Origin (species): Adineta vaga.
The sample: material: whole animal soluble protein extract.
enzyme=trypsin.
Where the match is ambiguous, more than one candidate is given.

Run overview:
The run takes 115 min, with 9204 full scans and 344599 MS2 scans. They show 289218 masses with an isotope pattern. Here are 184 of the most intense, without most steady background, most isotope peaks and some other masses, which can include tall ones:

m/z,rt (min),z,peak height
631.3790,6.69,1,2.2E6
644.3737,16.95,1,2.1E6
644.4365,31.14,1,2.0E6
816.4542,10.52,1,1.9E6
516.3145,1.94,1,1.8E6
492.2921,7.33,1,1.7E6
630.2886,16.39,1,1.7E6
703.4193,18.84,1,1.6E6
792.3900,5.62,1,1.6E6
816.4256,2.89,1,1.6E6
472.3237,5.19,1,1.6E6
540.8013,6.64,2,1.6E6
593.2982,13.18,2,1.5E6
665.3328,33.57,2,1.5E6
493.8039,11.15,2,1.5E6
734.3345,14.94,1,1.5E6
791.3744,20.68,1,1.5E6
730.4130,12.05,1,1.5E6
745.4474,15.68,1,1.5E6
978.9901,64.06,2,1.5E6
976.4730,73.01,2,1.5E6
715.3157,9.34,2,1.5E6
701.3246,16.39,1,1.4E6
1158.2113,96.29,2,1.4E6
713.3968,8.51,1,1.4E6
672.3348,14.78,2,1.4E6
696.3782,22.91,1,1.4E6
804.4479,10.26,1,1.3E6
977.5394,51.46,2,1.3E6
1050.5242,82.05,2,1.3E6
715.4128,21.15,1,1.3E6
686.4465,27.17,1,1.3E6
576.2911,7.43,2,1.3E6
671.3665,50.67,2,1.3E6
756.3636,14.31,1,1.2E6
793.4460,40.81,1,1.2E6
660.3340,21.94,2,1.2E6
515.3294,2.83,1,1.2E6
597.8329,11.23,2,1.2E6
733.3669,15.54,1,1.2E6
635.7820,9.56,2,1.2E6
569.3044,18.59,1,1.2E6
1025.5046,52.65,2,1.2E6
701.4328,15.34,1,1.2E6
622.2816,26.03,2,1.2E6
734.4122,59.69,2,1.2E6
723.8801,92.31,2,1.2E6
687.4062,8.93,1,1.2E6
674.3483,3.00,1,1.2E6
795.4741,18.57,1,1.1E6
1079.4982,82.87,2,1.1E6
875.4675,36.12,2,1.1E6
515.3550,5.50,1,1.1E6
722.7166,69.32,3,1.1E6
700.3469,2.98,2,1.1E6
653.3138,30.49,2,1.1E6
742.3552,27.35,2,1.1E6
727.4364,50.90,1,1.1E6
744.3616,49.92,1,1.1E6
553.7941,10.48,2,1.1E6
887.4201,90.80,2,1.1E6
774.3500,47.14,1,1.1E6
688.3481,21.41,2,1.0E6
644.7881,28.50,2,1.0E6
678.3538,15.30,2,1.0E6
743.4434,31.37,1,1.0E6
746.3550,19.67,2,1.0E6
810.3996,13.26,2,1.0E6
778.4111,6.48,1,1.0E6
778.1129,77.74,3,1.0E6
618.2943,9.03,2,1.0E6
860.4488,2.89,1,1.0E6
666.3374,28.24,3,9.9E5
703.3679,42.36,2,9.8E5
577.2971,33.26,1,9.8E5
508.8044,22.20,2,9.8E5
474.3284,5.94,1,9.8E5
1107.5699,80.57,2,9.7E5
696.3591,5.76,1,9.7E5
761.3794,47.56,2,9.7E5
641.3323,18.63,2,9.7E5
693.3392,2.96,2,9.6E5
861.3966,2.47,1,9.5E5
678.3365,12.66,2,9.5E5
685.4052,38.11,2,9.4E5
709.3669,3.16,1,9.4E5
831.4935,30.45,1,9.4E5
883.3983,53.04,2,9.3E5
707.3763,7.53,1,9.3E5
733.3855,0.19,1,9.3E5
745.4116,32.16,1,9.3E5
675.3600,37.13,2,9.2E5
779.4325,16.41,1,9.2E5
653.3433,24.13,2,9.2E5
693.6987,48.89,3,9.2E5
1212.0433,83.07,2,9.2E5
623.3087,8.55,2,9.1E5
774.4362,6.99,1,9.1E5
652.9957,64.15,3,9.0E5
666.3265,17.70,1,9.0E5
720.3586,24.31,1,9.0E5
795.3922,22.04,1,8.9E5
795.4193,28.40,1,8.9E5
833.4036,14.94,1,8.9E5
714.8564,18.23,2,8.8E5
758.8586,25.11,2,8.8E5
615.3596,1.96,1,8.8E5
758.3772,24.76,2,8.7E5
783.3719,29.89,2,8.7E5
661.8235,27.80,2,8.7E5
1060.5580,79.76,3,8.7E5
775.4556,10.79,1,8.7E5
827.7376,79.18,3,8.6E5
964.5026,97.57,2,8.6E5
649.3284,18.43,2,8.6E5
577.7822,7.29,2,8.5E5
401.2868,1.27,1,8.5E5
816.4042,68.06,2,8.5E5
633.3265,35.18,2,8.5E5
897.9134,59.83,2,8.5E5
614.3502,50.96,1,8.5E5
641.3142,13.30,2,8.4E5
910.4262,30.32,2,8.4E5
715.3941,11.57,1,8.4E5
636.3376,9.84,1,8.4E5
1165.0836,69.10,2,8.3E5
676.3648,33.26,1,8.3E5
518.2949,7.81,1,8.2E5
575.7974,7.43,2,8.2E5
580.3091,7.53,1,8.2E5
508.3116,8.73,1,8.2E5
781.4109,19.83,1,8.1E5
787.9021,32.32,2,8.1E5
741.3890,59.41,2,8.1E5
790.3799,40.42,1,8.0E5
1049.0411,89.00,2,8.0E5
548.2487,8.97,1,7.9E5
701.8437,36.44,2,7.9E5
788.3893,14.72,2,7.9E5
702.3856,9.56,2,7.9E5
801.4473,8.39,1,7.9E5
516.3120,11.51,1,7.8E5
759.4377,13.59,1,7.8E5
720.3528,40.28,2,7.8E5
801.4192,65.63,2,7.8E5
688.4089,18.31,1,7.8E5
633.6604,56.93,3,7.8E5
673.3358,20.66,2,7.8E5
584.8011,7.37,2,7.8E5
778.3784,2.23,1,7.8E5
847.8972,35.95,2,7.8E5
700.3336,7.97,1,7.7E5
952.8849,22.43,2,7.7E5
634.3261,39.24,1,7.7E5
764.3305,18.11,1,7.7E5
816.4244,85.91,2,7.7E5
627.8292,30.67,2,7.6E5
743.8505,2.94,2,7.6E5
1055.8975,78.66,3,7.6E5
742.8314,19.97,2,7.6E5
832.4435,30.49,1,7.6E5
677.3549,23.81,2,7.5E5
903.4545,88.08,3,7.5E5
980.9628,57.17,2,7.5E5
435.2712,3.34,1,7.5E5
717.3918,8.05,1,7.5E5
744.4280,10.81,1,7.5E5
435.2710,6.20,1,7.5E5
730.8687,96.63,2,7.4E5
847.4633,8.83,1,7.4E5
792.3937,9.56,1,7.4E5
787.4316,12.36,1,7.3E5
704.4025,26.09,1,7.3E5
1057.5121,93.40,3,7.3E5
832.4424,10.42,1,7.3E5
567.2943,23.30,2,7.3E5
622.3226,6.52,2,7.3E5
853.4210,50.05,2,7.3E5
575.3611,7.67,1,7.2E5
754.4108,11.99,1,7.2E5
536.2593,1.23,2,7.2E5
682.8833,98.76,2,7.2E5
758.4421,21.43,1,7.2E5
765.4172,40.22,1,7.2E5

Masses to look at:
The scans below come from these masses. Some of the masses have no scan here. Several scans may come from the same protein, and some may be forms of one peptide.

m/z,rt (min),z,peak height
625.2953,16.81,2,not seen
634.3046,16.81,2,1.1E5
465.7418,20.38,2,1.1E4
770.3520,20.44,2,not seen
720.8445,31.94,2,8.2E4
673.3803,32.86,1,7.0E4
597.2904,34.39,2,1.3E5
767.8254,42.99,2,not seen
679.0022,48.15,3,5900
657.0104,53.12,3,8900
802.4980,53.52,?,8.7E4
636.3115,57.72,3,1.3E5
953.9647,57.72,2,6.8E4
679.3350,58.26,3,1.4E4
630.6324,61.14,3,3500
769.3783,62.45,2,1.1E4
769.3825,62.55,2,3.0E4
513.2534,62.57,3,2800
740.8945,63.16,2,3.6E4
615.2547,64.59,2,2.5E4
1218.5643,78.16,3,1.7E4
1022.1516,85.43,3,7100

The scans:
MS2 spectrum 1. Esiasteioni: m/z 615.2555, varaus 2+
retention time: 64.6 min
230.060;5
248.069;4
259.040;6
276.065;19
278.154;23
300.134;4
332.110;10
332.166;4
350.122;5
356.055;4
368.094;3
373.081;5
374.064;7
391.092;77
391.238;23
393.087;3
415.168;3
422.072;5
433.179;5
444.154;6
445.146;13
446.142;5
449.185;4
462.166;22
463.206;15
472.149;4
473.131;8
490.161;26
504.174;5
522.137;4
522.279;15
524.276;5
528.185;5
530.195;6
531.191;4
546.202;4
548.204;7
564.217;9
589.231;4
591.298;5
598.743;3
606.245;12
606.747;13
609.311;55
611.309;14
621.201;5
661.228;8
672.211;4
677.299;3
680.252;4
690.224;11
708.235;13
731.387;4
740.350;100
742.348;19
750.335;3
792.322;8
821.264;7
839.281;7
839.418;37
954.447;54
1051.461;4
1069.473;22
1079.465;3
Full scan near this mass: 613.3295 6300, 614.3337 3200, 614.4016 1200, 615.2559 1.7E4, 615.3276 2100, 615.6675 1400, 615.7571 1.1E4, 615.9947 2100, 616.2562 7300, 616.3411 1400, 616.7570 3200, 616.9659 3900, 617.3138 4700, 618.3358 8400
Marked peaks:
ion	m/z
a2	248.069
b2	276.065
y2	278.154
internal-MSM-H2O	332.110
internal-SML	332.166
internal-MSM	350.122
b3-H2O	373.081
b3	391.092
y3	391.238
internal-DVMS	433.179
a4	462.166
internal-MSML	463.206
b4-H2O	472.149
b4	490.161
y4	522.279
y5-H2O	591.298
precursor-H2O^2	606.245
precursor-NH3^2	606.747
y5	609.311
b5	621.201
b6-H2O	690.224
b6	708.235
y6	740.350
b7-H2O	821.264
b7	839.281
y7	839.418
y8	954.447
y9-H2O	1051.461
y9	1069.473
Best match: C(cam)DDVMSMLMK 99%
From: protein acetyllysine N-acetyltransferase (BJG266_LOCUS39229, A0A816CP83, Adineta steineri)

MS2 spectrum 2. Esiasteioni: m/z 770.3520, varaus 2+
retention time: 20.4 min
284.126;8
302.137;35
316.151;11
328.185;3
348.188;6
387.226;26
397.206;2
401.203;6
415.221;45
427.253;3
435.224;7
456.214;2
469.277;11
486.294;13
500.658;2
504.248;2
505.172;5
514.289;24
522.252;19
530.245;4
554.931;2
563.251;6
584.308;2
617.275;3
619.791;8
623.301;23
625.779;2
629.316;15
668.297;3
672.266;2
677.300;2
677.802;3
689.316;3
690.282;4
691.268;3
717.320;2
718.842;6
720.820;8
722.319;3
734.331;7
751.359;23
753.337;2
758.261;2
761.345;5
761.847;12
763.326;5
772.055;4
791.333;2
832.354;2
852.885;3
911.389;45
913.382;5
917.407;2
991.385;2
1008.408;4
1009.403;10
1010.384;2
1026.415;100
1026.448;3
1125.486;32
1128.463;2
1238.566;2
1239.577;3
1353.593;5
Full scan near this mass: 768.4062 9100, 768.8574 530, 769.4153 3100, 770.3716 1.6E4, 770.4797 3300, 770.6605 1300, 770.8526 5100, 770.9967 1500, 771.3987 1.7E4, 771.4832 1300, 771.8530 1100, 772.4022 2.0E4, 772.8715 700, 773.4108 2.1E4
Marked peaks:
ion	m/z
b3-H2O	284.126
b3	302.137
internal-SDL	316.151
internal-DLV	328.185
y3	348.188
a4	387.226
b4-H2O	397.206
b4	415.221
y4	435.224
a5	486.294
y5-H2O	504.248
internal-DC(cam)QT	505.172
b5	514.289
y5	522.252
y10^2	563.251
y11^2	619.791
y6	623.301
b6	629.316
y12-H2O^2	668.297
y12^2	677.300
y12^2 13C	677.802
y13^2	720.820
y7-NH3	734.331
y7	751.359
precursor-H2O^2	761.345
precursor-NH3^2	761.847
y8	911.389
b8	917.407
y9-H2O	1008.408
y9-NH3	1009.403
y9	1026.415
y10	1125.486
y11	1238.566
y11 13C	1239.577
y12	1353.593
Best match: VSDLVDC(cam)QTSSNSK 99%
From: HAD family hydrolase (EDS130_LOCUS19322, A0A814N369, Adineta ricciae)

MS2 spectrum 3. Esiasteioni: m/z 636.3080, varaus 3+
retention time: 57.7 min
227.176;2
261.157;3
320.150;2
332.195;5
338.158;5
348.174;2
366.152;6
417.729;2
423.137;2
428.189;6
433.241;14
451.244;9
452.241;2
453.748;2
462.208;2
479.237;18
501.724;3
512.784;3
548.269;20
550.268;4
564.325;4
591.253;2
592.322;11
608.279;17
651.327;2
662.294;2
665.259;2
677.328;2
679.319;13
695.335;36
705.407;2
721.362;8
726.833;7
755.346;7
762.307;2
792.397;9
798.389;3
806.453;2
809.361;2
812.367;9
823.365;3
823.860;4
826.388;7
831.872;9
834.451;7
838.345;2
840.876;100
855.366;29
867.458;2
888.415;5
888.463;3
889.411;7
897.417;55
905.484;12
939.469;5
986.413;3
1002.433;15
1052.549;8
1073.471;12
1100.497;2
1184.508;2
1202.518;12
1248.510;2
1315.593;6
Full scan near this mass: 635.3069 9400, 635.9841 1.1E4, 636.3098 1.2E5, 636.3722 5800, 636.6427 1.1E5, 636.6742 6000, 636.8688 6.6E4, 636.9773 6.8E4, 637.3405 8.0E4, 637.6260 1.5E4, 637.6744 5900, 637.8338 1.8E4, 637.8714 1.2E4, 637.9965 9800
Marked peaks:
ion	m/z
b2	227.176
y3	261.157
y4	332.195
y7^2	348.174
internal-GNGH	366.152
b8^2	417.729
internal-C(cam)FD	423.137
y8^2	428.189
y5	433.241
y9^2	501.724
y6	548.269
a6	564.325
b6	592.322
y7-H2O	677.328
y7	695.335
b7	705.407
y13^2	726.833
y14^2	755.346
a8	806.453
y15^2	812.367
y16-H2O^2	831.872
b8	834.451
y8-NH3	838.345
y16^2	840.876
y8	855.366
y17-H2O^2	888.415
b9-NH3	888.463
y17^2	897.417
b9	905.484
y9	1002.433
b10	1052.549
y10	1073.471
y11-H2O	1184.508
y11	1202.518
y12	1315.593
Best match: ILGNGHLEAFC(cam)FDTAGGK 99%
From: S1-like domain-containing protein (IZO911_LOCUS21159, A0A814LKG9, Adineta steineri)

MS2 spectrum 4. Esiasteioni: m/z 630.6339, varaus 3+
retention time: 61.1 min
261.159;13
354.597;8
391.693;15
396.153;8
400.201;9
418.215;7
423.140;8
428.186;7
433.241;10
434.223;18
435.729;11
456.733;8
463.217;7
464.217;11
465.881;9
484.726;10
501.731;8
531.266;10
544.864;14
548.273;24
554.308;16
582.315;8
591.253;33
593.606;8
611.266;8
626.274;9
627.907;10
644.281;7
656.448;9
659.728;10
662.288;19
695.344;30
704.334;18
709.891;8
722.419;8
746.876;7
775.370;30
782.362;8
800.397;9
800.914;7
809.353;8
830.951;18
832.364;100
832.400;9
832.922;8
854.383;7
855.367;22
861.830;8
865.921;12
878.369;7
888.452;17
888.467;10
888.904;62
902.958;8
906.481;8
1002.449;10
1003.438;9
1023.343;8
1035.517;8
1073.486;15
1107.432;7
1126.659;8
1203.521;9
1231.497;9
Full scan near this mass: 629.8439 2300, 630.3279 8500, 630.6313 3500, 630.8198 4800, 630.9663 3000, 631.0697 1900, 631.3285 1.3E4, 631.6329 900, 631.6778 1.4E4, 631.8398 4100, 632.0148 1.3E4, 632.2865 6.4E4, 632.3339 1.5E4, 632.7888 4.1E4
Against scan 3, this peptide measures about 17.02 Da lighter. Shared peaks include scan 3's y5, y6, y7, y8, y8^2, y9, y9^2 and y10. Shifted by that mass, divided by the ion's charge: scan 3's b9 to 888.452, b10 to 1035.517, y16^2 to 832.364, y17^2 to 888.904.
Marked peaks:
ion	m/z
y3	261.159
b8-H2O^2	400.201
y8^2	428.186
y5	433.241
b9-H2O^2	435.729
y9^2	501.731
y6	548.273
y7	695.344
b8-NH3	800.397
y16^2	832.364
y8	855.367
b9	888.452
y17^2	888.904
y9	1002.449
b10	1035.517
y10	1073.486
Best match: ILGN(-nh3)GHLEAFC(cam)FDTAGGK 65% / other 35%
From: S1-like domain-containing protein (IZO911_LOCUS21159, A0A814LKG9, Adineta steineri), if the peptide is right

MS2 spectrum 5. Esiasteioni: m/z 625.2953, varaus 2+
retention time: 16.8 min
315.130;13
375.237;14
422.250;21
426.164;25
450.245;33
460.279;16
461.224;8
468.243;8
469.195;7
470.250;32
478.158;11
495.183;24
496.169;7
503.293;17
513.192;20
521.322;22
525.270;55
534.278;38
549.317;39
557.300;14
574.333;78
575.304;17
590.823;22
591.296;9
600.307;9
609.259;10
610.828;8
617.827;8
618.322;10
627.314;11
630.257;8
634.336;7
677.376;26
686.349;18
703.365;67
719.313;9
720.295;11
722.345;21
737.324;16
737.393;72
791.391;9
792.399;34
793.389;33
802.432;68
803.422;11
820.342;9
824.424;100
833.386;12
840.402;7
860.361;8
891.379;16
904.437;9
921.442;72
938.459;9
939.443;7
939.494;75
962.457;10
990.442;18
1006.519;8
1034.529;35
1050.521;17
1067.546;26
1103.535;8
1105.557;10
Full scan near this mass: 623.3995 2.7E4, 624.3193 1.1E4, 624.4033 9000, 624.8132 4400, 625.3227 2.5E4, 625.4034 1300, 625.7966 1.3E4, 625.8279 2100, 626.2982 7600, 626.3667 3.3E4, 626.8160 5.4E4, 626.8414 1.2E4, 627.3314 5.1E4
Marked peaks:
ion	m/z
internal-EGQ	315.130
y3	375.237
b4	426.164
b5-H2O	495.183
b5-NH3	496.169
y4	503.293
b5	513.192
y5-NH3	557.300
y5	574.333
y6	737.393
y7	824.424
Best match: (pyro)-EEGQSYAQVTR 70% / other 30%
From: S1-like domain-containing protein (IZO911_LOCUS21159, A0A814LKG9, Adineta steineri), if the peptide is right

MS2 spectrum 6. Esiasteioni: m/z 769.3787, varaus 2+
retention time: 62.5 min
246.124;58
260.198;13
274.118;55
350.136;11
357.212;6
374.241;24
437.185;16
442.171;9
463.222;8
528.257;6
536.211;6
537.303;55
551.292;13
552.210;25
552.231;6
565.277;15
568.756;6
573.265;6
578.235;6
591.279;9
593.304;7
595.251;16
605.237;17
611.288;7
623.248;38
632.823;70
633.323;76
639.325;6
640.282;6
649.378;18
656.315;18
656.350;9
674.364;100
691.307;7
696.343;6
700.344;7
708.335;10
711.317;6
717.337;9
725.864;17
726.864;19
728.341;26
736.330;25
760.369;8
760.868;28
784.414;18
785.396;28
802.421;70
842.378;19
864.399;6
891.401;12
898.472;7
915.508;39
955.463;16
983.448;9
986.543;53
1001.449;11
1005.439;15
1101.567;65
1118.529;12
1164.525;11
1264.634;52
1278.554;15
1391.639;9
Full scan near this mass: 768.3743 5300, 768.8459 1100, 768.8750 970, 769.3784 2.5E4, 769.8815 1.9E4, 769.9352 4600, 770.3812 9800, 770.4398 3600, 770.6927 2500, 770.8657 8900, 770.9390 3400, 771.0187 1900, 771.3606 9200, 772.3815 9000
Marked peaks:
ion	m/z
a2	246.124
y2	260.198
b2	274.118
internal-YDA	350.136
y3-NH3	357.212
y3	374.241
b3	437.185
internal-YDAL	463.222
internal-HYNI	528.257
y4	537.303
y9^2	551.292
b4	552.210
a5	595.251
b5-H2O	605.237
b5	623.248
y10^2	632.823
y10^2 13C	633.323
y5	674.364
a6	708.335
y11^2	725.864
b6	736.330
precursor-H2O^2	760.369
precursor-NH3^2	760.868
y6-NH3	785.396
y6	802.421
b7	864.399
y7-NH3	898.472
y7	915.508
b8-H2O	983.448
y8	986.543
b8	1001.449
y9	1101.567
b9	1164.525
y10	1264.634
b10	1278.554
b11	1391.639
Best match: SWYDALQHYNIK 99%
From: HAD family hydrolase (EDS130_LOCUS19322, A0A814N369, Adineta ricciae)

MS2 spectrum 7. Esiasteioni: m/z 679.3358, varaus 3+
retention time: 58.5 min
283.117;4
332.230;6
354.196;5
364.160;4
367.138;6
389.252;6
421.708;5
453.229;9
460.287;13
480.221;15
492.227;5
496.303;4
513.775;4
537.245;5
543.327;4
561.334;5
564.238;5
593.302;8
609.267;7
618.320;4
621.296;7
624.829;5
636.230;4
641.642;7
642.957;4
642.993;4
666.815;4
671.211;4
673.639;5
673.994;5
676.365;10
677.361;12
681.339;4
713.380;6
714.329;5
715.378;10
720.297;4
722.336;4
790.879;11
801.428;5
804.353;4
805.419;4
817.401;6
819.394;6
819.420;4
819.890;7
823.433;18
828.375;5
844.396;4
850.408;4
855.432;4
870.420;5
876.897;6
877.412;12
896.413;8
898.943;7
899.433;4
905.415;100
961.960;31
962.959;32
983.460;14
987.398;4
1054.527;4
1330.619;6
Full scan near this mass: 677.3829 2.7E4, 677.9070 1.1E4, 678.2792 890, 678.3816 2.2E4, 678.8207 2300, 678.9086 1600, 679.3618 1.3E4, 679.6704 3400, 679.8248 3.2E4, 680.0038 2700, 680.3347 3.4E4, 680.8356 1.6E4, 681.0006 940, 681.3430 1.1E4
Relative to scan 3, the neutral mass is about 129.08 Da heavier. Shifted by that mass, divided by the ion's charge: that scan's y15^2 to 876.897 (y16^2 here), y16^2 to 905.415 (y17^2 here), y17^2 to 961.960 (y18^2 here).
Marked peaks:
ion	m/z
y3	332.230
internal-GN(deam)GH	367.138
y4	389.252
y5	460.287
y9^2	492.227
y6-H2O	543.327
y6	561.334
b6	593.302
y18^3	641.642
y7	676.365
y14^2	790.879
y8-H2O	805.419
y15^2	819.394
y15^2 13C	819.890
y8	823.433
y16^2	876.897
y17-H2O^2	896.413
y17^2	905.415
y18^2	961.960
y9	983.460
y12	1330.619
Best match: ILGN(deam)GHLEAFC(cam)FDTAGGKK 98%
From: S1-like domain-containing protein (IZO911_LOCUS21159, A0A814LKG9, Adineta steineri)

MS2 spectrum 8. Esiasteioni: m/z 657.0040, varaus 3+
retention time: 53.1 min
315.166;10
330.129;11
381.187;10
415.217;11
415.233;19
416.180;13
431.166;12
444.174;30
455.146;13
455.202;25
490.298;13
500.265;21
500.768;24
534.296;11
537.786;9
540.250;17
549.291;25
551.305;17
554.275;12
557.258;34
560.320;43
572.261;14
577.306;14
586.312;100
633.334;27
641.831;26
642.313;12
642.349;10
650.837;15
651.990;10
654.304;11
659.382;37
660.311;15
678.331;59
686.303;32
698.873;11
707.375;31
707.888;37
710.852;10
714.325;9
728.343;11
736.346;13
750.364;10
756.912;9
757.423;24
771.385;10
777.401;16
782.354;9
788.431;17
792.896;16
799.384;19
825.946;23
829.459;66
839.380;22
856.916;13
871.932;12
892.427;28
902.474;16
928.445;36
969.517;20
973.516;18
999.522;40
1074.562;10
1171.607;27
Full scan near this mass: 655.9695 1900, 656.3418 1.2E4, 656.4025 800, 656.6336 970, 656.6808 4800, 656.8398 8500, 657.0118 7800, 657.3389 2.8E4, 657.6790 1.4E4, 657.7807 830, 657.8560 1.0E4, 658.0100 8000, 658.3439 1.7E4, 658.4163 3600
Marked peaks: no assignments
Best match: no reliable match

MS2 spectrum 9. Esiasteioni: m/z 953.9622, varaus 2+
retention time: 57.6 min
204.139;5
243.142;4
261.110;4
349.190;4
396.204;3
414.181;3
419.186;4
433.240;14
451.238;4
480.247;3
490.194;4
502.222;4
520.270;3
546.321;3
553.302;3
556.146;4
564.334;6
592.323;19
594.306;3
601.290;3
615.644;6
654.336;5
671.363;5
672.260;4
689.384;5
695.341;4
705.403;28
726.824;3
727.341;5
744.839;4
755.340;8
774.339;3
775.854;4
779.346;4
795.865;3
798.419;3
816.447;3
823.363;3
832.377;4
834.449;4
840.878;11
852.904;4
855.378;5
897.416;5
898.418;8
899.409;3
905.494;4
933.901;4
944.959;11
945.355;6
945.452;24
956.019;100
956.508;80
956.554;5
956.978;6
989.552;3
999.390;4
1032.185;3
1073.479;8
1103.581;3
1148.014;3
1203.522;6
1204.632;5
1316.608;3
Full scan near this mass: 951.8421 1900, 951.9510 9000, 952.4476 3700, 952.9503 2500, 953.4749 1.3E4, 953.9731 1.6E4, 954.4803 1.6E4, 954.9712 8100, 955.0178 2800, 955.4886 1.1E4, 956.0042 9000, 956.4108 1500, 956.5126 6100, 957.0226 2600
Same neutral mass as scan 3, in a different charge state and at about the same time. Recurring here: that scan's y5, y7, y8, y10, y13^2, y14^2, y16^2 and y17^2.
Marked peaks:
ion	m/z
y5	433.240
b6	592.323
y7	695.341
b7	705.403
y13^2	726.824
y14^2	755.340
b14-H2O^2	779.346
b8-H2O	816.447
y16-NH3^2	832.377
b8	834.449
y16^2	840.878
y8	855.378
y17^2	897.416
b9	905.494
precursor-H2O^2	944.959
precursor-NH3^2	945.452
y10	1073.479
Best match: ILGNGHLEAFC(cam)FDTAGGK 99%
From: S1-like domain-containing protein (IZO911_LOCUS21159, A0A814LKG9, Adineta steineri)

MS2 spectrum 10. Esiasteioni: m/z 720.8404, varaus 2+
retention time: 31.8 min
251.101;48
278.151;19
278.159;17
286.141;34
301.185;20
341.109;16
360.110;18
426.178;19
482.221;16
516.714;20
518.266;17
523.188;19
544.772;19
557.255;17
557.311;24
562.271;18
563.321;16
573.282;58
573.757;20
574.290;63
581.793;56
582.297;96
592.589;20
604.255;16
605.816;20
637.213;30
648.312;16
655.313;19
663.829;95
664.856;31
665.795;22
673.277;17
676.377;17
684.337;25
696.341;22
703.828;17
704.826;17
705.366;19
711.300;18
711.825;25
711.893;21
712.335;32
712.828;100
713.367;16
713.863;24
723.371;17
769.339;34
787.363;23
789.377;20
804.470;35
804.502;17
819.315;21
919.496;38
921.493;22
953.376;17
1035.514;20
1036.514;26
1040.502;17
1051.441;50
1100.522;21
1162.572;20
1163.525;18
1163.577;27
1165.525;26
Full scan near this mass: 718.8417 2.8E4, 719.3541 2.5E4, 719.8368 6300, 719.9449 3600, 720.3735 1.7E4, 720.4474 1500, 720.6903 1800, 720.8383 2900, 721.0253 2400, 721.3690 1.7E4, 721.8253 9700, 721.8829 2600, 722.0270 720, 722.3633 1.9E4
Marked peaks:
ion	m/z
a2	251.101
y2	278.151
internal-ADV	286.141
b9-H2O^2	516.714
y10-NH3^2	573.282
b10-NH3^2	573.757
y10^2	581.793
b5	637.213
y6	676.377
precursor-H2O^2	711.825
precursor-NH3^2	712.335
y7	804.470
b7-NH3	819.315
y8	919.496
y10	1162.572
b10	1163.525
y10 13C	1163.577
Best match: DYQDDKADVIMK 90%
From: a variant or close relative of S1-like domain-containing protein (IZO911_LOCUS21159, A0A814LKG9, Adineta steineri)

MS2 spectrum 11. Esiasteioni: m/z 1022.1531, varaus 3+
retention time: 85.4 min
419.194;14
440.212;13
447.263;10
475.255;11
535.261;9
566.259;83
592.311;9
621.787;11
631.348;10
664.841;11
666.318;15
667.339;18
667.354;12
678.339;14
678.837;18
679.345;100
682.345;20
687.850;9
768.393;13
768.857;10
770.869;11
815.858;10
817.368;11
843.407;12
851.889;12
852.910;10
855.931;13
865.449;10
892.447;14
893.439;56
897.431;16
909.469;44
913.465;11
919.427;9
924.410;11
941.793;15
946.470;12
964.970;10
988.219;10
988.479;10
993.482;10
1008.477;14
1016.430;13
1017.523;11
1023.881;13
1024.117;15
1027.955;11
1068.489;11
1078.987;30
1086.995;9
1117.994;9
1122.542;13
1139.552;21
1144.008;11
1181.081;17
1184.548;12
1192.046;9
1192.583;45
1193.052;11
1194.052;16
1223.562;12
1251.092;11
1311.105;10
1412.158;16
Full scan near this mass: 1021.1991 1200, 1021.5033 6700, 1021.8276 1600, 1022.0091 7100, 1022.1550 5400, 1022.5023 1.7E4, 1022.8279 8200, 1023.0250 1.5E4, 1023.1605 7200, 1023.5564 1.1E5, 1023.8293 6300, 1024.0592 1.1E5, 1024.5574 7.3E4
Marked peaks:
ion	m/z
y3	419.194
internal-IPDN	440.212
internal-DVIF	475.255
y4	566.259
internal-PDNINI	667.339
y5	679.345
b6	682.345
y13^2	768.857
b8-NH3	892.447
y7	893.439
b8	909.469
b9-NH3	993.482
y18^2	1027.955
b10-NH3	1122.542
b10	1139.552
y21^2	1192.046
y10	1192.583
b11-NH3	1223.562
Best match: EIPDNINITETSNSTNEGLEDVIFDER 90%
From: a variant or close relative of S1-like domain-containing protein (IZO911_LOCUS21159, A0A814LKG9, Adineta steineri)

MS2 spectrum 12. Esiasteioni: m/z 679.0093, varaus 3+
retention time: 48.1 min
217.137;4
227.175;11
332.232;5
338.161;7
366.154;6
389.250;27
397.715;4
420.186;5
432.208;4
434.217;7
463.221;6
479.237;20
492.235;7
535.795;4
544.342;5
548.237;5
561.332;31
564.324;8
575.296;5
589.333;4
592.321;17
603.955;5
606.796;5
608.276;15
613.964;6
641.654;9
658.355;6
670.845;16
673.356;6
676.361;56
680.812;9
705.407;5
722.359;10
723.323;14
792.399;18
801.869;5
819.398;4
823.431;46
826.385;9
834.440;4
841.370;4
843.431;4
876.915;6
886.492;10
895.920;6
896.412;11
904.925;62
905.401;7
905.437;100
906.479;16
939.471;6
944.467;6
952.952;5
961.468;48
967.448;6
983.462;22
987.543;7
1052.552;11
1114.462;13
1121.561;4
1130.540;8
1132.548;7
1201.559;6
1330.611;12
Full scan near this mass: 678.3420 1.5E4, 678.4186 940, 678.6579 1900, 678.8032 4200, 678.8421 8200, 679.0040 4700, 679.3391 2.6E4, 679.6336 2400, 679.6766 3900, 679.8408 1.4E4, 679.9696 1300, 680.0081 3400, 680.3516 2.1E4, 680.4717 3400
Relative to scan 7, the neutral mass is about 0.98 Da lighter. The peaks in common include scan 7's y4, y6, y7, y8, y9, y9^2, y12 and y15^2. Moved by the same mass, divided by the ion's charge: scan 7's b6 to 592.321, y17^2 to 904.925, y18^2 to 961.468.
Marked peaks:
ion	m/z
b2	227.175
y3	332.232
internal-GNGH	366.154
y4	389.250
y9^2	492.235
y6	561.332
a6	564.324
b6-NH3	575.296
b6	592.321
b11^2	606.796
y7-H2O	658.355
y7	676.361
b7	705.407
y13^2	722.359
y15^2	819.398
y8	823.431
b8	834.440
y17-H2O^2	895.920
y17-NH3^2	896.412
y17^2	904.925
y18-NH3^2	952.952
y18^2	961.468
y9	983.462
b10	1052.552
y10	1130.540
y11	1201.559
y12	1330.611
Best match: ILGNGHLEAFC(cam)FDTAGGKK 99%
From: S1-like domain-containing protein (IZO911_LOCUS21159, A0A814LKG9, Adineta steineri)

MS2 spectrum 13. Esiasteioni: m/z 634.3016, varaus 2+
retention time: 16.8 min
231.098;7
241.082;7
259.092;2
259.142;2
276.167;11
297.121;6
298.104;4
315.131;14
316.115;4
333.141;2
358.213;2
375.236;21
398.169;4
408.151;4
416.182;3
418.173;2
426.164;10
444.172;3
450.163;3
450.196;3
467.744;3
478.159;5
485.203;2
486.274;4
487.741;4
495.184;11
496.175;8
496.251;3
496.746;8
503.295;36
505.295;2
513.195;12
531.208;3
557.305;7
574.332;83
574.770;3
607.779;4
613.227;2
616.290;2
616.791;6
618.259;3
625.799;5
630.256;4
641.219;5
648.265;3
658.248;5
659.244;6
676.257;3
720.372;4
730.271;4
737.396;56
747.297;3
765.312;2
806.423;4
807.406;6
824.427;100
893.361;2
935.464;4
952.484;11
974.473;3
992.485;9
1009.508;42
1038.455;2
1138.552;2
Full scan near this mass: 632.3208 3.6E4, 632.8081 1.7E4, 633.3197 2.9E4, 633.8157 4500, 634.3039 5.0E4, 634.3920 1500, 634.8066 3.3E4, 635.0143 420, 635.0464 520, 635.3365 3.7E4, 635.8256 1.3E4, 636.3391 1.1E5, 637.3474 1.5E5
Marked peaks:
ion	m/z
a2	231.098
b2-H2O	241.082
b2	259.092
y2-NH3	259.142
y2	276.167
internal-EGQ-H2O	297.121
b3-H2O	298.104
internal-EGQ	315.131
b3	316.115
y3-NH3	358.213
y3	375.236
a4	416.182
b4-H2O	426.164
b4	444.172
internal-QSYA	450.196
y8-H2O^2	467.744
y9-H2O^2	496.251
y9-NH3^2	496.746
y4	503.295
b5-H2O	513.195
b5	531.208
y5-NH3	557.305
y5	574.332
b6-H2O	676.257
y6-NH3	720.372
y6	737.396
b7-H2O	747.297
b7	765.312
y7-H2O	806.423
y7-NH3	807.406
y7	824.427
b8	893.361
y8-NH3	935.464
y8	952.484
y9-NH3	992.485
y9	1009.508
y10	1138.552
Best match: EEGQSYAQVTR 99%
From: S1-like domain-containing protein (IZO911_LOCUS21159, A0A814LKG9, Adineta steineri)

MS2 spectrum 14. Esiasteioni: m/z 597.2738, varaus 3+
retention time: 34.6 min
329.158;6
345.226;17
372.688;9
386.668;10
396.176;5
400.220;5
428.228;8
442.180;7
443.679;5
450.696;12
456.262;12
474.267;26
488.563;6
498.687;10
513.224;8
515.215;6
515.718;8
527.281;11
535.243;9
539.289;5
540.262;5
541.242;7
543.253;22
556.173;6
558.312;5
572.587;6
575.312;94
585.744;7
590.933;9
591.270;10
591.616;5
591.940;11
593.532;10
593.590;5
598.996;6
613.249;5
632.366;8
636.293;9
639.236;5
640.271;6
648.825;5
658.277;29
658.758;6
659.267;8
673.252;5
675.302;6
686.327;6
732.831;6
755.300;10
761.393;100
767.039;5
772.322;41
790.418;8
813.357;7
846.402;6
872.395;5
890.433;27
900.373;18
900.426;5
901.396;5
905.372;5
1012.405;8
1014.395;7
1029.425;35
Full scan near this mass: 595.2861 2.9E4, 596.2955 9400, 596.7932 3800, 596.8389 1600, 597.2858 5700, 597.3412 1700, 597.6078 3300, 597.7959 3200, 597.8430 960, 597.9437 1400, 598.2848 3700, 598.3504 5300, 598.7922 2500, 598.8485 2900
Marked peaks:
ion	m/z
b6^2	329.158
y3	345.226
y6-NH3^2	372.688
b7^2	386.668
b4	428.228
b8-NH3^2	442.180
b8^2	450.696
y4-H2O	456.262
y4	474.267
b9^2	515.215
y5	575.312
precursor-H2O^3	591.270
b6-NH3	640.271
b7-NH3	755.300
y6	761.393
b7	772.322
y7	890.433
b8	900.373
b9-NH3	1012.405
b9	1029.425
Best match: VRGDGD(cam)DQEWTEIGR 35% / VRGDGDD(cam)QEWTEIGR 20% / (cam)-VRGDGDDQEWTEIGR 15% / VRGD(cam)GDDQEWTEIGR 10% / other 20%
The peaks do not settle the modification site.
From: peptidylglycine monooxygenase (XAT740_LOCUS48912, A0A816BGJ7, Adineta ricciae), if the peptide is right

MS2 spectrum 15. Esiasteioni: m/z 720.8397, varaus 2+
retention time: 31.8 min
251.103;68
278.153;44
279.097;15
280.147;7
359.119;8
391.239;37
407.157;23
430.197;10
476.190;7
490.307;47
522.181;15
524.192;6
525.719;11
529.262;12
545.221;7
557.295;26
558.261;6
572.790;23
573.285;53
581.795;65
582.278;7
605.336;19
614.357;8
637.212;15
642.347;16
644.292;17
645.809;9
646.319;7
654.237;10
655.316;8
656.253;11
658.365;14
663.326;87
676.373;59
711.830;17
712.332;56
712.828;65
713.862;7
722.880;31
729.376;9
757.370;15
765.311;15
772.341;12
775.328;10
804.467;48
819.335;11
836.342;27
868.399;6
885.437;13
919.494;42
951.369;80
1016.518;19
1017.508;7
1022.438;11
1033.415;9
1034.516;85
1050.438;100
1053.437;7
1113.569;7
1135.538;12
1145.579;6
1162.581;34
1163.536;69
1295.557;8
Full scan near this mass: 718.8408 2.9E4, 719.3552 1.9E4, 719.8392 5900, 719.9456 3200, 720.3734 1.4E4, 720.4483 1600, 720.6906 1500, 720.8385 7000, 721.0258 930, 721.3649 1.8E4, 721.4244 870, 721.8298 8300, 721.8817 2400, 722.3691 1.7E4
The same precursor as scan 10 and at about the same time. The peaks in common include that scan's b5, b10, y2, y6, y7, y8, y10 and y10^2.
Marked peaks:
ion	m/z
a2	251.103
y2	278.153
b2	279.097
internal-QDD	359.119
y3	391.239
b3	407.157
internal-DDKA	430.197
b8^2	476.190
y4	490.307
b4	522.181
b9^2	525.719
y10-H2O^2	572.790
y10-NH3^2	573.285
y10^2	581.795
y5	605.336
b5	637.212
y6-H2O	658.365
y11^2	663.326
y6	676.373
precursor-H2O^2	711.830
precursor-NH3^2	712.332
precursor-NH3^2 13C	712.828
b6	765.311
y7	804.467
b7	836.342
y8	919.494
b8	951.369
y9-H2O	1016.518
a9	1022.438
b9-NH3	1033.415
y9	1034.516
b9	1050.438
y10	1162.581
b10	1163.536
Best match: DYQDDKADVIMK 99%
From: a variant or close relative of S1-like domain-containing protein (IZO911_LOCUS21159, A0A814LKG9, Adineta steineri)

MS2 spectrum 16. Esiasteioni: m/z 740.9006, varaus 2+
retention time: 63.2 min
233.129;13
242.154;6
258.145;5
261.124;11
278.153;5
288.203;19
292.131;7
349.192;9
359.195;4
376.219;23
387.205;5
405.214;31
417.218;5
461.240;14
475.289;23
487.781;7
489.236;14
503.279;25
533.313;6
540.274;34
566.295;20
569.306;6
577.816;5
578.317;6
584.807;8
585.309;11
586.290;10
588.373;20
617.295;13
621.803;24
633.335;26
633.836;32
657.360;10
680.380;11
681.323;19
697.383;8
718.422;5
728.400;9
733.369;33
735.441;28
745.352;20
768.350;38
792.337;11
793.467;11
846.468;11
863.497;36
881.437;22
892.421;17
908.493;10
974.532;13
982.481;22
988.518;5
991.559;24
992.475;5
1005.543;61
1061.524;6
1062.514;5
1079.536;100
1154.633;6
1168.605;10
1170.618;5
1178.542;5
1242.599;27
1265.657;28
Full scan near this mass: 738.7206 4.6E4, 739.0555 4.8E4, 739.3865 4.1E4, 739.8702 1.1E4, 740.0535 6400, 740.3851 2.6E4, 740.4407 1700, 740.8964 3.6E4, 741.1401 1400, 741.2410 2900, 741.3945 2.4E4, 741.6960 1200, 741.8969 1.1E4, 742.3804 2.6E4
Marked peaks:
ion	m/z
y2-NH3	261.124
y2	278.153
y3	349.192
internal-LAAM	387.205
internal-YPDI	489.236
y9^2	503.279
y5	533.313
y10^2	584.807
y10^2 13C	585.309
internal-PYPDI	586.290
y11^2	633.335
y11^2 13C	633.836
internal-PDIFLA	657.360
y6	680.380
y12^2	697.383
y7	793.467
y8	908.493
y9-NH3	988.518
y9	1005.543
y10	1168.605
y11	1265.657
Best match: SKPYPDIFLAAMK 99%
From: HAD family hydrolase (EDS130_LOCUS19322, A0A814N369, Adineta ricciae)

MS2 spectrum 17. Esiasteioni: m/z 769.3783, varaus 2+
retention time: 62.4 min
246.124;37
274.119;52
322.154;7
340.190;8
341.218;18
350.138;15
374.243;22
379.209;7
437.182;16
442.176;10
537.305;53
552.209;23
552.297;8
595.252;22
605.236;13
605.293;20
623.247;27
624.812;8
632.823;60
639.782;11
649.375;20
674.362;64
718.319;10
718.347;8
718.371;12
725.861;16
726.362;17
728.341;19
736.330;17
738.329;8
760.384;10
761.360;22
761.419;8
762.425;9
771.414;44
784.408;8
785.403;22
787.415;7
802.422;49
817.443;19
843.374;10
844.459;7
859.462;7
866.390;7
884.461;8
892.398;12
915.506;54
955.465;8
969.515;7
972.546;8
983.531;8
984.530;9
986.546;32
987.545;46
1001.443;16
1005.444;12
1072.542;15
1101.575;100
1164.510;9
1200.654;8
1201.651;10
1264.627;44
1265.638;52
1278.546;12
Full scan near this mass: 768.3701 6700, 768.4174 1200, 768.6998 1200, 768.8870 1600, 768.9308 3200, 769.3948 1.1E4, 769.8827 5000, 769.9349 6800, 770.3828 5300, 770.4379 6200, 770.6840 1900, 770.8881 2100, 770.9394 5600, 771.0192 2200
Same precursor as scan 6 and at about the same time. The peaks in common include scan 6's y5, y6, y7, y8, y9, y10, y10^2 and y11^2.
Marked peaks:
ion	m/z
a2	246.124
b2	274.119
y3	374.243
internal-LQH	379.209
b3	437.182
y4	537.305
b4	552.209
a5	595.252
b5-H2O	605.236
b5	623.247
y10^2	632.823
b10^2	639.782
y5	674.362
b6-H2O	718.319
y11^2	725.861
y11^2 13C	726.362
b6	736.330
y6-NH3	785.403
y6	802.422
y7	915.506
y8-NH3	969.515
y8	986.546
b8	1001.443
y9	1101.575
b9	1164.510
y10	1264.627
y10 13C	1265.638
b10	1278.546
Best match: SWYDALQHYNIK 99%
From: HAD family hydrolase (EDS130_LOCUS19322, A0A814N369, Adineta ricciae)

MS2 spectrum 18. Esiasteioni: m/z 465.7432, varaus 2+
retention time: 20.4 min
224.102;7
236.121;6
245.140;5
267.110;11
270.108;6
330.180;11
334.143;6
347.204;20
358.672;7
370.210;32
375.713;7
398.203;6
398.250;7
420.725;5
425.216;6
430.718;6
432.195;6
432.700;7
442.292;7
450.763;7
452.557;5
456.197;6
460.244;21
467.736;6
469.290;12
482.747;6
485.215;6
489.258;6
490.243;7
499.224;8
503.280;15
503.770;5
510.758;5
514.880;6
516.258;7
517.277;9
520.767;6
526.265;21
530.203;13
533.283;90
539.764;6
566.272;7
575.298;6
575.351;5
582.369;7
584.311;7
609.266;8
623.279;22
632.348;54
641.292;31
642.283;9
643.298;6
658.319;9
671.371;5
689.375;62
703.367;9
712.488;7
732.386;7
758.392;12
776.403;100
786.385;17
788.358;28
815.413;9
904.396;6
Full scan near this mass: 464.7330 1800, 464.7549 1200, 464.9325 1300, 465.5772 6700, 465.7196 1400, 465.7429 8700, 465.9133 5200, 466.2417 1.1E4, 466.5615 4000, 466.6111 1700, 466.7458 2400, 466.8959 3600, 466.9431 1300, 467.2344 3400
Marked peaks:
ion	m/z
b3-H2O	224.102
y3-NH3	330.180
y3	347.204
a5	370.210
b5	398.203
y4-NH3	516.258
y4	533.283
b6-H2O	566.272
y5	632.348
y6	689.375
y7-H2O	758.392
y7	776.403
Best match: GPSGVWTAR 99%
From: protein acetyllysine N-acetyltransferase (BJG266_LOCUS39229, A0A816CP83, Adineta steineri)

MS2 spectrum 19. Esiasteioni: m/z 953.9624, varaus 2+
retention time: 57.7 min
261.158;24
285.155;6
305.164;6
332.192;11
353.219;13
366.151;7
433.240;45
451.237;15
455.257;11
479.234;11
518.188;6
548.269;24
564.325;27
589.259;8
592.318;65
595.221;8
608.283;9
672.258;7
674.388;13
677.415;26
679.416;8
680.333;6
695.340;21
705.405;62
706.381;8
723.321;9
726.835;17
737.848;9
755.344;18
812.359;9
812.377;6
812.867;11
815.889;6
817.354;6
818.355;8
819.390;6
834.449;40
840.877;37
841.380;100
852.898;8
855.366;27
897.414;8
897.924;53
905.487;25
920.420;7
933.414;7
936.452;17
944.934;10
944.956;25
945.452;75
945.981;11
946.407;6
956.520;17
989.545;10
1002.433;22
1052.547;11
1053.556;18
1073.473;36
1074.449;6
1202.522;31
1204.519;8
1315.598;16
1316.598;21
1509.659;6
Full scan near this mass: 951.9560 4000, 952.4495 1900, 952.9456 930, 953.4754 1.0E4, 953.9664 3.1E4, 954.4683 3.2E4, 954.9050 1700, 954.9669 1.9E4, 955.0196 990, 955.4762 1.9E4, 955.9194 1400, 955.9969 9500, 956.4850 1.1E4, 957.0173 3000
Same precursor as scan 9 and at about the same time. Shared peaks include that scan's y5, y7, y8, y10, y13^2, y14^2, y16^2 and y17^2.
Marked peaks:
ion	m/z
y3	261.158
internal-LGN	285.155
y4	332.192
internal-GNGH	366.151
y5	433.240
b5	455.257
y6	548.269
a6	564.325
b6	592.318
a7	677.415
b12^2	680.333
y7	695.340
b7	705.405
y13^2	726.835
b13^2	737.848
y14^2	755.344
y15^2	812.359
y15^2 13C	812.867
b8	834.449
y16^2	840.877
y8	855.366
y17^2	897.414
b9	905.487
precursor-H2O^2	944.956
precursor-NH3^2	945.452
y9	1002.433
b10	1052.547
y10	1073.473
y11	1202.522
y12	1315.598
y12 13C	1316.598
y14	1509.659
Best match: ILGNGHLEAFC(cam)FDTAGGK 99%
From: S1-like domain-containing protein (IZO911_LOCUS21159, A0A814LKG9, Adineta steineri)

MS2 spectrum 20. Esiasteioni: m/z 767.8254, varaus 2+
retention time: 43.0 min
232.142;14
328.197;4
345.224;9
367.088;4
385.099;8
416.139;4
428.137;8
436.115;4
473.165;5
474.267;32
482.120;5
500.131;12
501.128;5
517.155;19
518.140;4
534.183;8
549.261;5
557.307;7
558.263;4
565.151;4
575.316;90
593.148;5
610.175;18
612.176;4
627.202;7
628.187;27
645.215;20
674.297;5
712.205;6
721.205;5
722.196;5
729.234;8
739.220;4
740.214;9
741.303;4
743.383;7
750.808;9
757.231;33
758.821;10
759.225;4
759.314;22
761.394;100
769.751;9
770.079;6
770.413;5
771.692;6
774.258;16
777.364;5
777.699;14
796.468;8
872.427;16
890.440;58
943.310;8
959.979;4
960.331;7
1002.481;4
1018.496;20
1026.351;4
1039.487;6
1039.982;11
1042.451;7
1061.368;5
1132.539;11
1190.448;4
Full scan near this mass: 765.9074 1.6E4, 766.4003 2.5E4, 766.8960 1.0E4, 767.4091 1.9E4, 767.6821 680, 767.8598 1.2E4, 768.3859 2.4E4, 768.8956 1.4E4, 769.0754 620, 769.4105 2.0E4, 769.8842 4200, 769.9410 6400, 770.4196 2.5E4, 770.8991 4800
Marked peaks:
ion	m/z
y2	232.142
y3-NH3	328.197
y3	345.224
internal-GDDQ	416.139
y4	474.267
b5	517.155
y5-H2O	557.307
y9-H2O^2	558.263
y5	575.316
b6-H2O	627.202
b6-NH3	628.187
b6	645.215
y6-H2O	743.383
b7-NH3	757.231
precursor-H2O^2	758.821
precursor-NH3^2	759.314
y6	761.394
b7	774.258
y7-H2O	872.427
y7	890.440
b8-NH3	943.310
b8	960.331
y8	1018.496
b9	1061.368
Best match: (cam)-GDGDDQEWTEIGR 45% / GD(cam)GDDQEWTEIGR 10% / GDGD(cam)DQEWTEIGR 10% / GDGDD(cam)QEWTEIGR 5% / other 30%
The peaks do not settle the modification site.
From: peptidylglycine monooxygenase (XAT740_LOCUS48912, A0A816BGJ7, Adineta ricciae), if the peptide is right

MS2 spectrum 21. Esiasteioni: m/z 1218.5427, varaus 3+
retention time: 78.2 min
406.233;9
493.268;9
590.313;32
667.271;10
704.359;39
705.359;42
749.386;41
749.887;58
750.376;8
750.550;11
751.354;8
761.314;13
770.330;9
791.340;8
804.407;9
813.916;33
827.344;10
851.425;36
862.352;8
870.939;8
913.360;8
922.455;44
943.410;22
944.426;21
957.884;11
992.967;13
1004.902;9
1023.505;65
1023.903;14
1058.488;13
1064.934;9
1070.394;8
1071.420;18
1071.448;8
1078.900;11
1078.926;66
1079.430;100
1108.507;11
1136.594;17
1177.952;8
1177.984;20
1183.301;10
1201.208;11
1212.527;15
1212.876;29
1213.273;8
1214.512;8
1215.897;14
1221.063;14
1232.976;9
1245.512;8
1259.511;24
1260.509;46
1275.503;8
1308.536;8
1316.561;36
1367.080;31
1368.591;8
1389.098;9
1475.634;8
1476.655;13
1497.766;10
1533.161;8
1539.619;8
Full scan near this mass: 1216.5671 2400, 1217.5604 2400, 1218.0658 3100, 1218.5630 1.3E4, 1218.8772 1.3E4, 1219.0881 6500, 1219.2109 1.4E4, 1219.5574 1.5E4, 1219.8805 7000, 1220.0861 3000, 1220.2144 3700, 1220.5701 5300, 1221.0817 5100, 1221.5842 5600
Marked peaks:
ion	m/z
y4	406.233
y5	493.268
y6	590.313
b6	667.271
y7	704.359
y8	851.425
y9	922.455
b8	943.410
y10	1023.505
y11	1136.594
b20^2	1177.984
precursor-NH3^3	1212.876
b25^2	1475.634
Best match: AEHVDDYLC(cam)TAFKM(ox)NENQATYITAFNPSATSK 90%
From: peptidylglycine monooxygenase (XAT740_LOCUS48912, A0A816BGJ7, Adineta ricciae)

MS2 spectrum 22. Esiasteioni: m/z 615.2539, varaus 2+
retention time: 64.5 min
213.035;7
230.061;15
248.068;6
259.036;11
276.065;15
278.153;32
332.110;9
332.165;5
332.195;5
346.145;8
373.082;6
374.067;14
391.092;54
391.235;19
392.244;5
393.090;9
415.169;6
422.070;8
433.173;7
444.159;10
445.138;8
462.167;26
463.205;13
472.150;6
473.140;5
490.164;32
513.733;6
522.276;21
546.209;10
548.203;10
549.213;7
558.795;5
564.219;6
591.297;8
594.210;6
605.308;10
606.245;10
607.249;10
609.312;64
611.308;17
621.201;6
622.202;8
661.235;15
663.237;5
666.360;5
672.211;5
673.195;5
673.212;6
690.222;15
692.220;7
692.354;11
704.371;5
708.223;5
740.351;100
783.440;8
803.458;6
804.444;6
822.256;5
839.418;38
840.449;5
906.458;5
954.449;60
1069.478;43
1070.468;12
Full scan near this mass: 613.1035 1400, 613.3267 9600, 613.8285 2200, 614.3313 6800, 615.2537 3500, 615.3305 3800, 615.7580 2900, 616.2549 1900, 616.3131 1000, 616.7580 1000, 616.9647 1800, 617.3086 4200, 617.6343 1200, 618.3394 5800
Same precursor as scan 1 and at about the same time. Shared peaks include scan 1's y2, y3, y4, y5, y6, y7, y8 and y9.
Marked peaks:
ion	m/z
a2	248.068
b2	276.065
y2	278.153
internal-SML	332.165
internal-DVM	346.145
b3-H2O	373.082
b3	391.092
y3	391.235
internal-DVMS	433.173
a4	462.167
internal-MSML	463.205
b4-H2O	472.150
b4	490.164
y4	522.276
y5-H2O	591.297
precursor-H2O^2	606.245
y5	609.312
b5	621.201
b6-H2O	690.222
b6	708.223
y6	740.351
y7	839.418
y8	954.449
y9	1069.478
Best match: C(cam)DDVMSMLMK 99%
From: protein acetyllysine N-acetyltransferase (BJG266_LOCUS39229, A0A816CP83, Adineta steineri)

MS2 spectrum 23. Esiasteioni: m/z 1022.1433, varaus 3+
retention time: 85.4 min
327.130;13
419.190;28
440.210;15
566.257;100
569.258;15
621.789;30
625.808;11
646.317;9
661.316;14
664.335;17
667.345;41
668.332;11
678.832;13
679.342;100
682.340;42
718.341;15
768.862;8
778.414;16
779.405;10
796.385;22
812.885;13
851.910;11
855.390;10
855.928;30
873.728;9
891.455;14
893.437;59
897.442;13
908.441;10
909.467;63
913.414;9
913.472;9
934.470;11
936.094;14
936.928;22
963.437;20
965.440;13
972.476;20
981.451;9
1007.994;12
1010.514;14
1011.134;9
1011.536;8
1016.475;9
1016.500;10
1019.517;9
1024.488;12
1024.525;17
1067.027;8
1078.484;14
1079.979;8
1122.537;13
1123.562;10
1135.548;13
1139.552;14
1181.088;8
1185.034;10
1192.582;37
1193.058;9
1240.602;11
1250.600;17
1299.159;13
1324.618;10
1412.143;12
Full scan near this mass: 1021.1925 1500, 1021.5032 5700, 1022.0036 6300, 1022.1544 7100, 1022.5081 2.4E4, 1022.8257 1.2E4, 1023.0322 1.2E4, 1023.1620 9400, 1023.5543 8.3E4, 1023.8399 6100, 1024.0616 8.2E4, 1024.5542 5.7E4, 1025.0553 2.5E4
Same precursor as scan 11 and at about the same time. Recurring here: that scan's b8, b10, y3, y4, y5, y7, y10 and y13^2.
Marked peaks:
ion	m/z
internal-PDN	327.130
y3	419.190
y4	566.257
b5	569.258
y11^2	661.316
b6-H2O	664.335
internal-PDNINI	667.345
y5	679.342
b6	682.340
y12^2	718.341
y13^2	768.862
y6	778.414
b7	796.385
b8-H2O	891.455
y7	893.437
b8	909.467
y17^2	963.437
b9	1010.514
precursor-NH3^3	1016.475
y19^2	1078.484
b10-NH3	1122.537
y9	1135.548
b10	1139.552
y10	1192.582
b11	1240.602
Best match: EIPDNINITETSNSTNEGLEDVIFDER 99%
From: a variant or close relative of S1-like domain-containing protein (IZO911_LOCUS21159, A0A814LKG9, Adineta steineri)

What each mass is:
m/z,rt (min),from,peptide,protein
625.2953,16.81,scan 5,(pyro)-EEGQSYAQVTR (uncertain),"S1-like domain-containing protein (A0A814LKG9), if the peptide is right"
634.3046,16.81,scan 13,EEGQSYAQVTR,S1-like domain-containing protein (A0A814LKG9)
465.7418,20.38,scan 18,GPSGVWTAR,protein acetyllysine N-acetyltransferase (A0A816CP83)
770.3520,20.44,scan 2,VSDLVDC(cam)QTSSNSK,HAD family hydrolase (A0A814N369)
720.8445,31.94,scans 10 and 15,DYQDDKADVIMK,a variant or close relative of S1-like domain-containing protein (A0A814LKG9)
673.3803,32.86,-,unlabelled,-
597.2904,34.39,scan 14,VRGDGD(cam)DQEWTEIGR (only a guess),"peptidylglycine monooxygenase (A0A816BGJ7), if the peptide is right"
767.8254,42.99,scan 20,(cam)-GDGDDQEWTEIGR (only a guess),"peptidylglycine monooxygenase (A0A816BGJ7), if the peptide is right"
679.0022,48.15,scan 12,ILGNGHLEAFC(cam)FDTAGGKK,S1-like domain-containing protein (A0A814LKG9)
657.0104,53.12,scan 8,unlabelled,-
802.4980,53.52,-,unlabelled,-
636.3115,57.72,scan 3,ILGNGHLEAFC(cam)FDTAGGK,S1-like domain-containing protein (A0A814LKG9)
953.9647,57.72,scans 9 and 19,ILGNGHLEAFC(cam)FDTAGGK,S1-like domain-containing protein (A0A814LKG9)
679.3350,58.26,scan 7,ILGN(deam)GHLEAFC(cam)FDTAGGKK,S1-like domain-containing protein (A0A814LKG9)
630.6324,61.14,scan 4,ILGN(-nh3)GHLEAFC(cam)FDTAGGK (uncertain),"S1-like domain-containing protein (A0A814LKG9), if the peptide is right"
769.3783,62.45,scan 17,SWYDALQHYNIK,HAD family hydrolase (A0A814N369)
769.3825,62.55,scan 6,SWYDALQHYNIK,HAD family hydrolase (A0A814N369)
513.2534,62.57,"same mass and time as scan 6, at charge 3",SWYDALQHYNIK,HAD family hydrolase (A0A814N369)
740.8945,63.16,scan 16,SKPYPDIFLAAMK,HAD family hydrolase (A0A814N369)
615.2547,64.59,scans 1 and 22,C(cam)DDVMSMLMK,protein acetyllysine N-acetyltransferase (A0A816CP83)
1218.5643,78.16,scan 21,AEHVDDYLC(cam)TAFKM(ox)NENQATYITAFNPSATSK,peptidylglycine monooxygenase (A0A816BGJ7)
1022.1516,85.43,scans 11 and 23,EIPDNINITETSNSTNEGLEDVIFDER,a variant or close relative of S1-like domain-containing protein (A0A814LKG9)

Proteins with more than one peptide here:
- Scans 1, 18 and 22: 2 peptides of protein acetyllysine N-acetyltransferase (BJG266_LOCUS39229, A0A816CP83, Adineta steineri). These scans cover residues 57-65 and 244-253 of its 296 residues.
- Scans 2, 6, 16 and 17: 3 peptides of HAD family hydrolase (EDS130_LOCUS19322, A0A814N369, Adineta ricciae). These scans cover residues 49-60, 150-163 and 168-180 of its 252 residues.
- Scans 3, 7, 9, 10, 11, 12, 13, 15, 19 and 23: 5 peptides of S1-like domain-containing protein (IZO911_LOCUS21159, A0A814LKG9, Adineta steineri) or of its close relatives. Scans 4 and 5 may belong here too.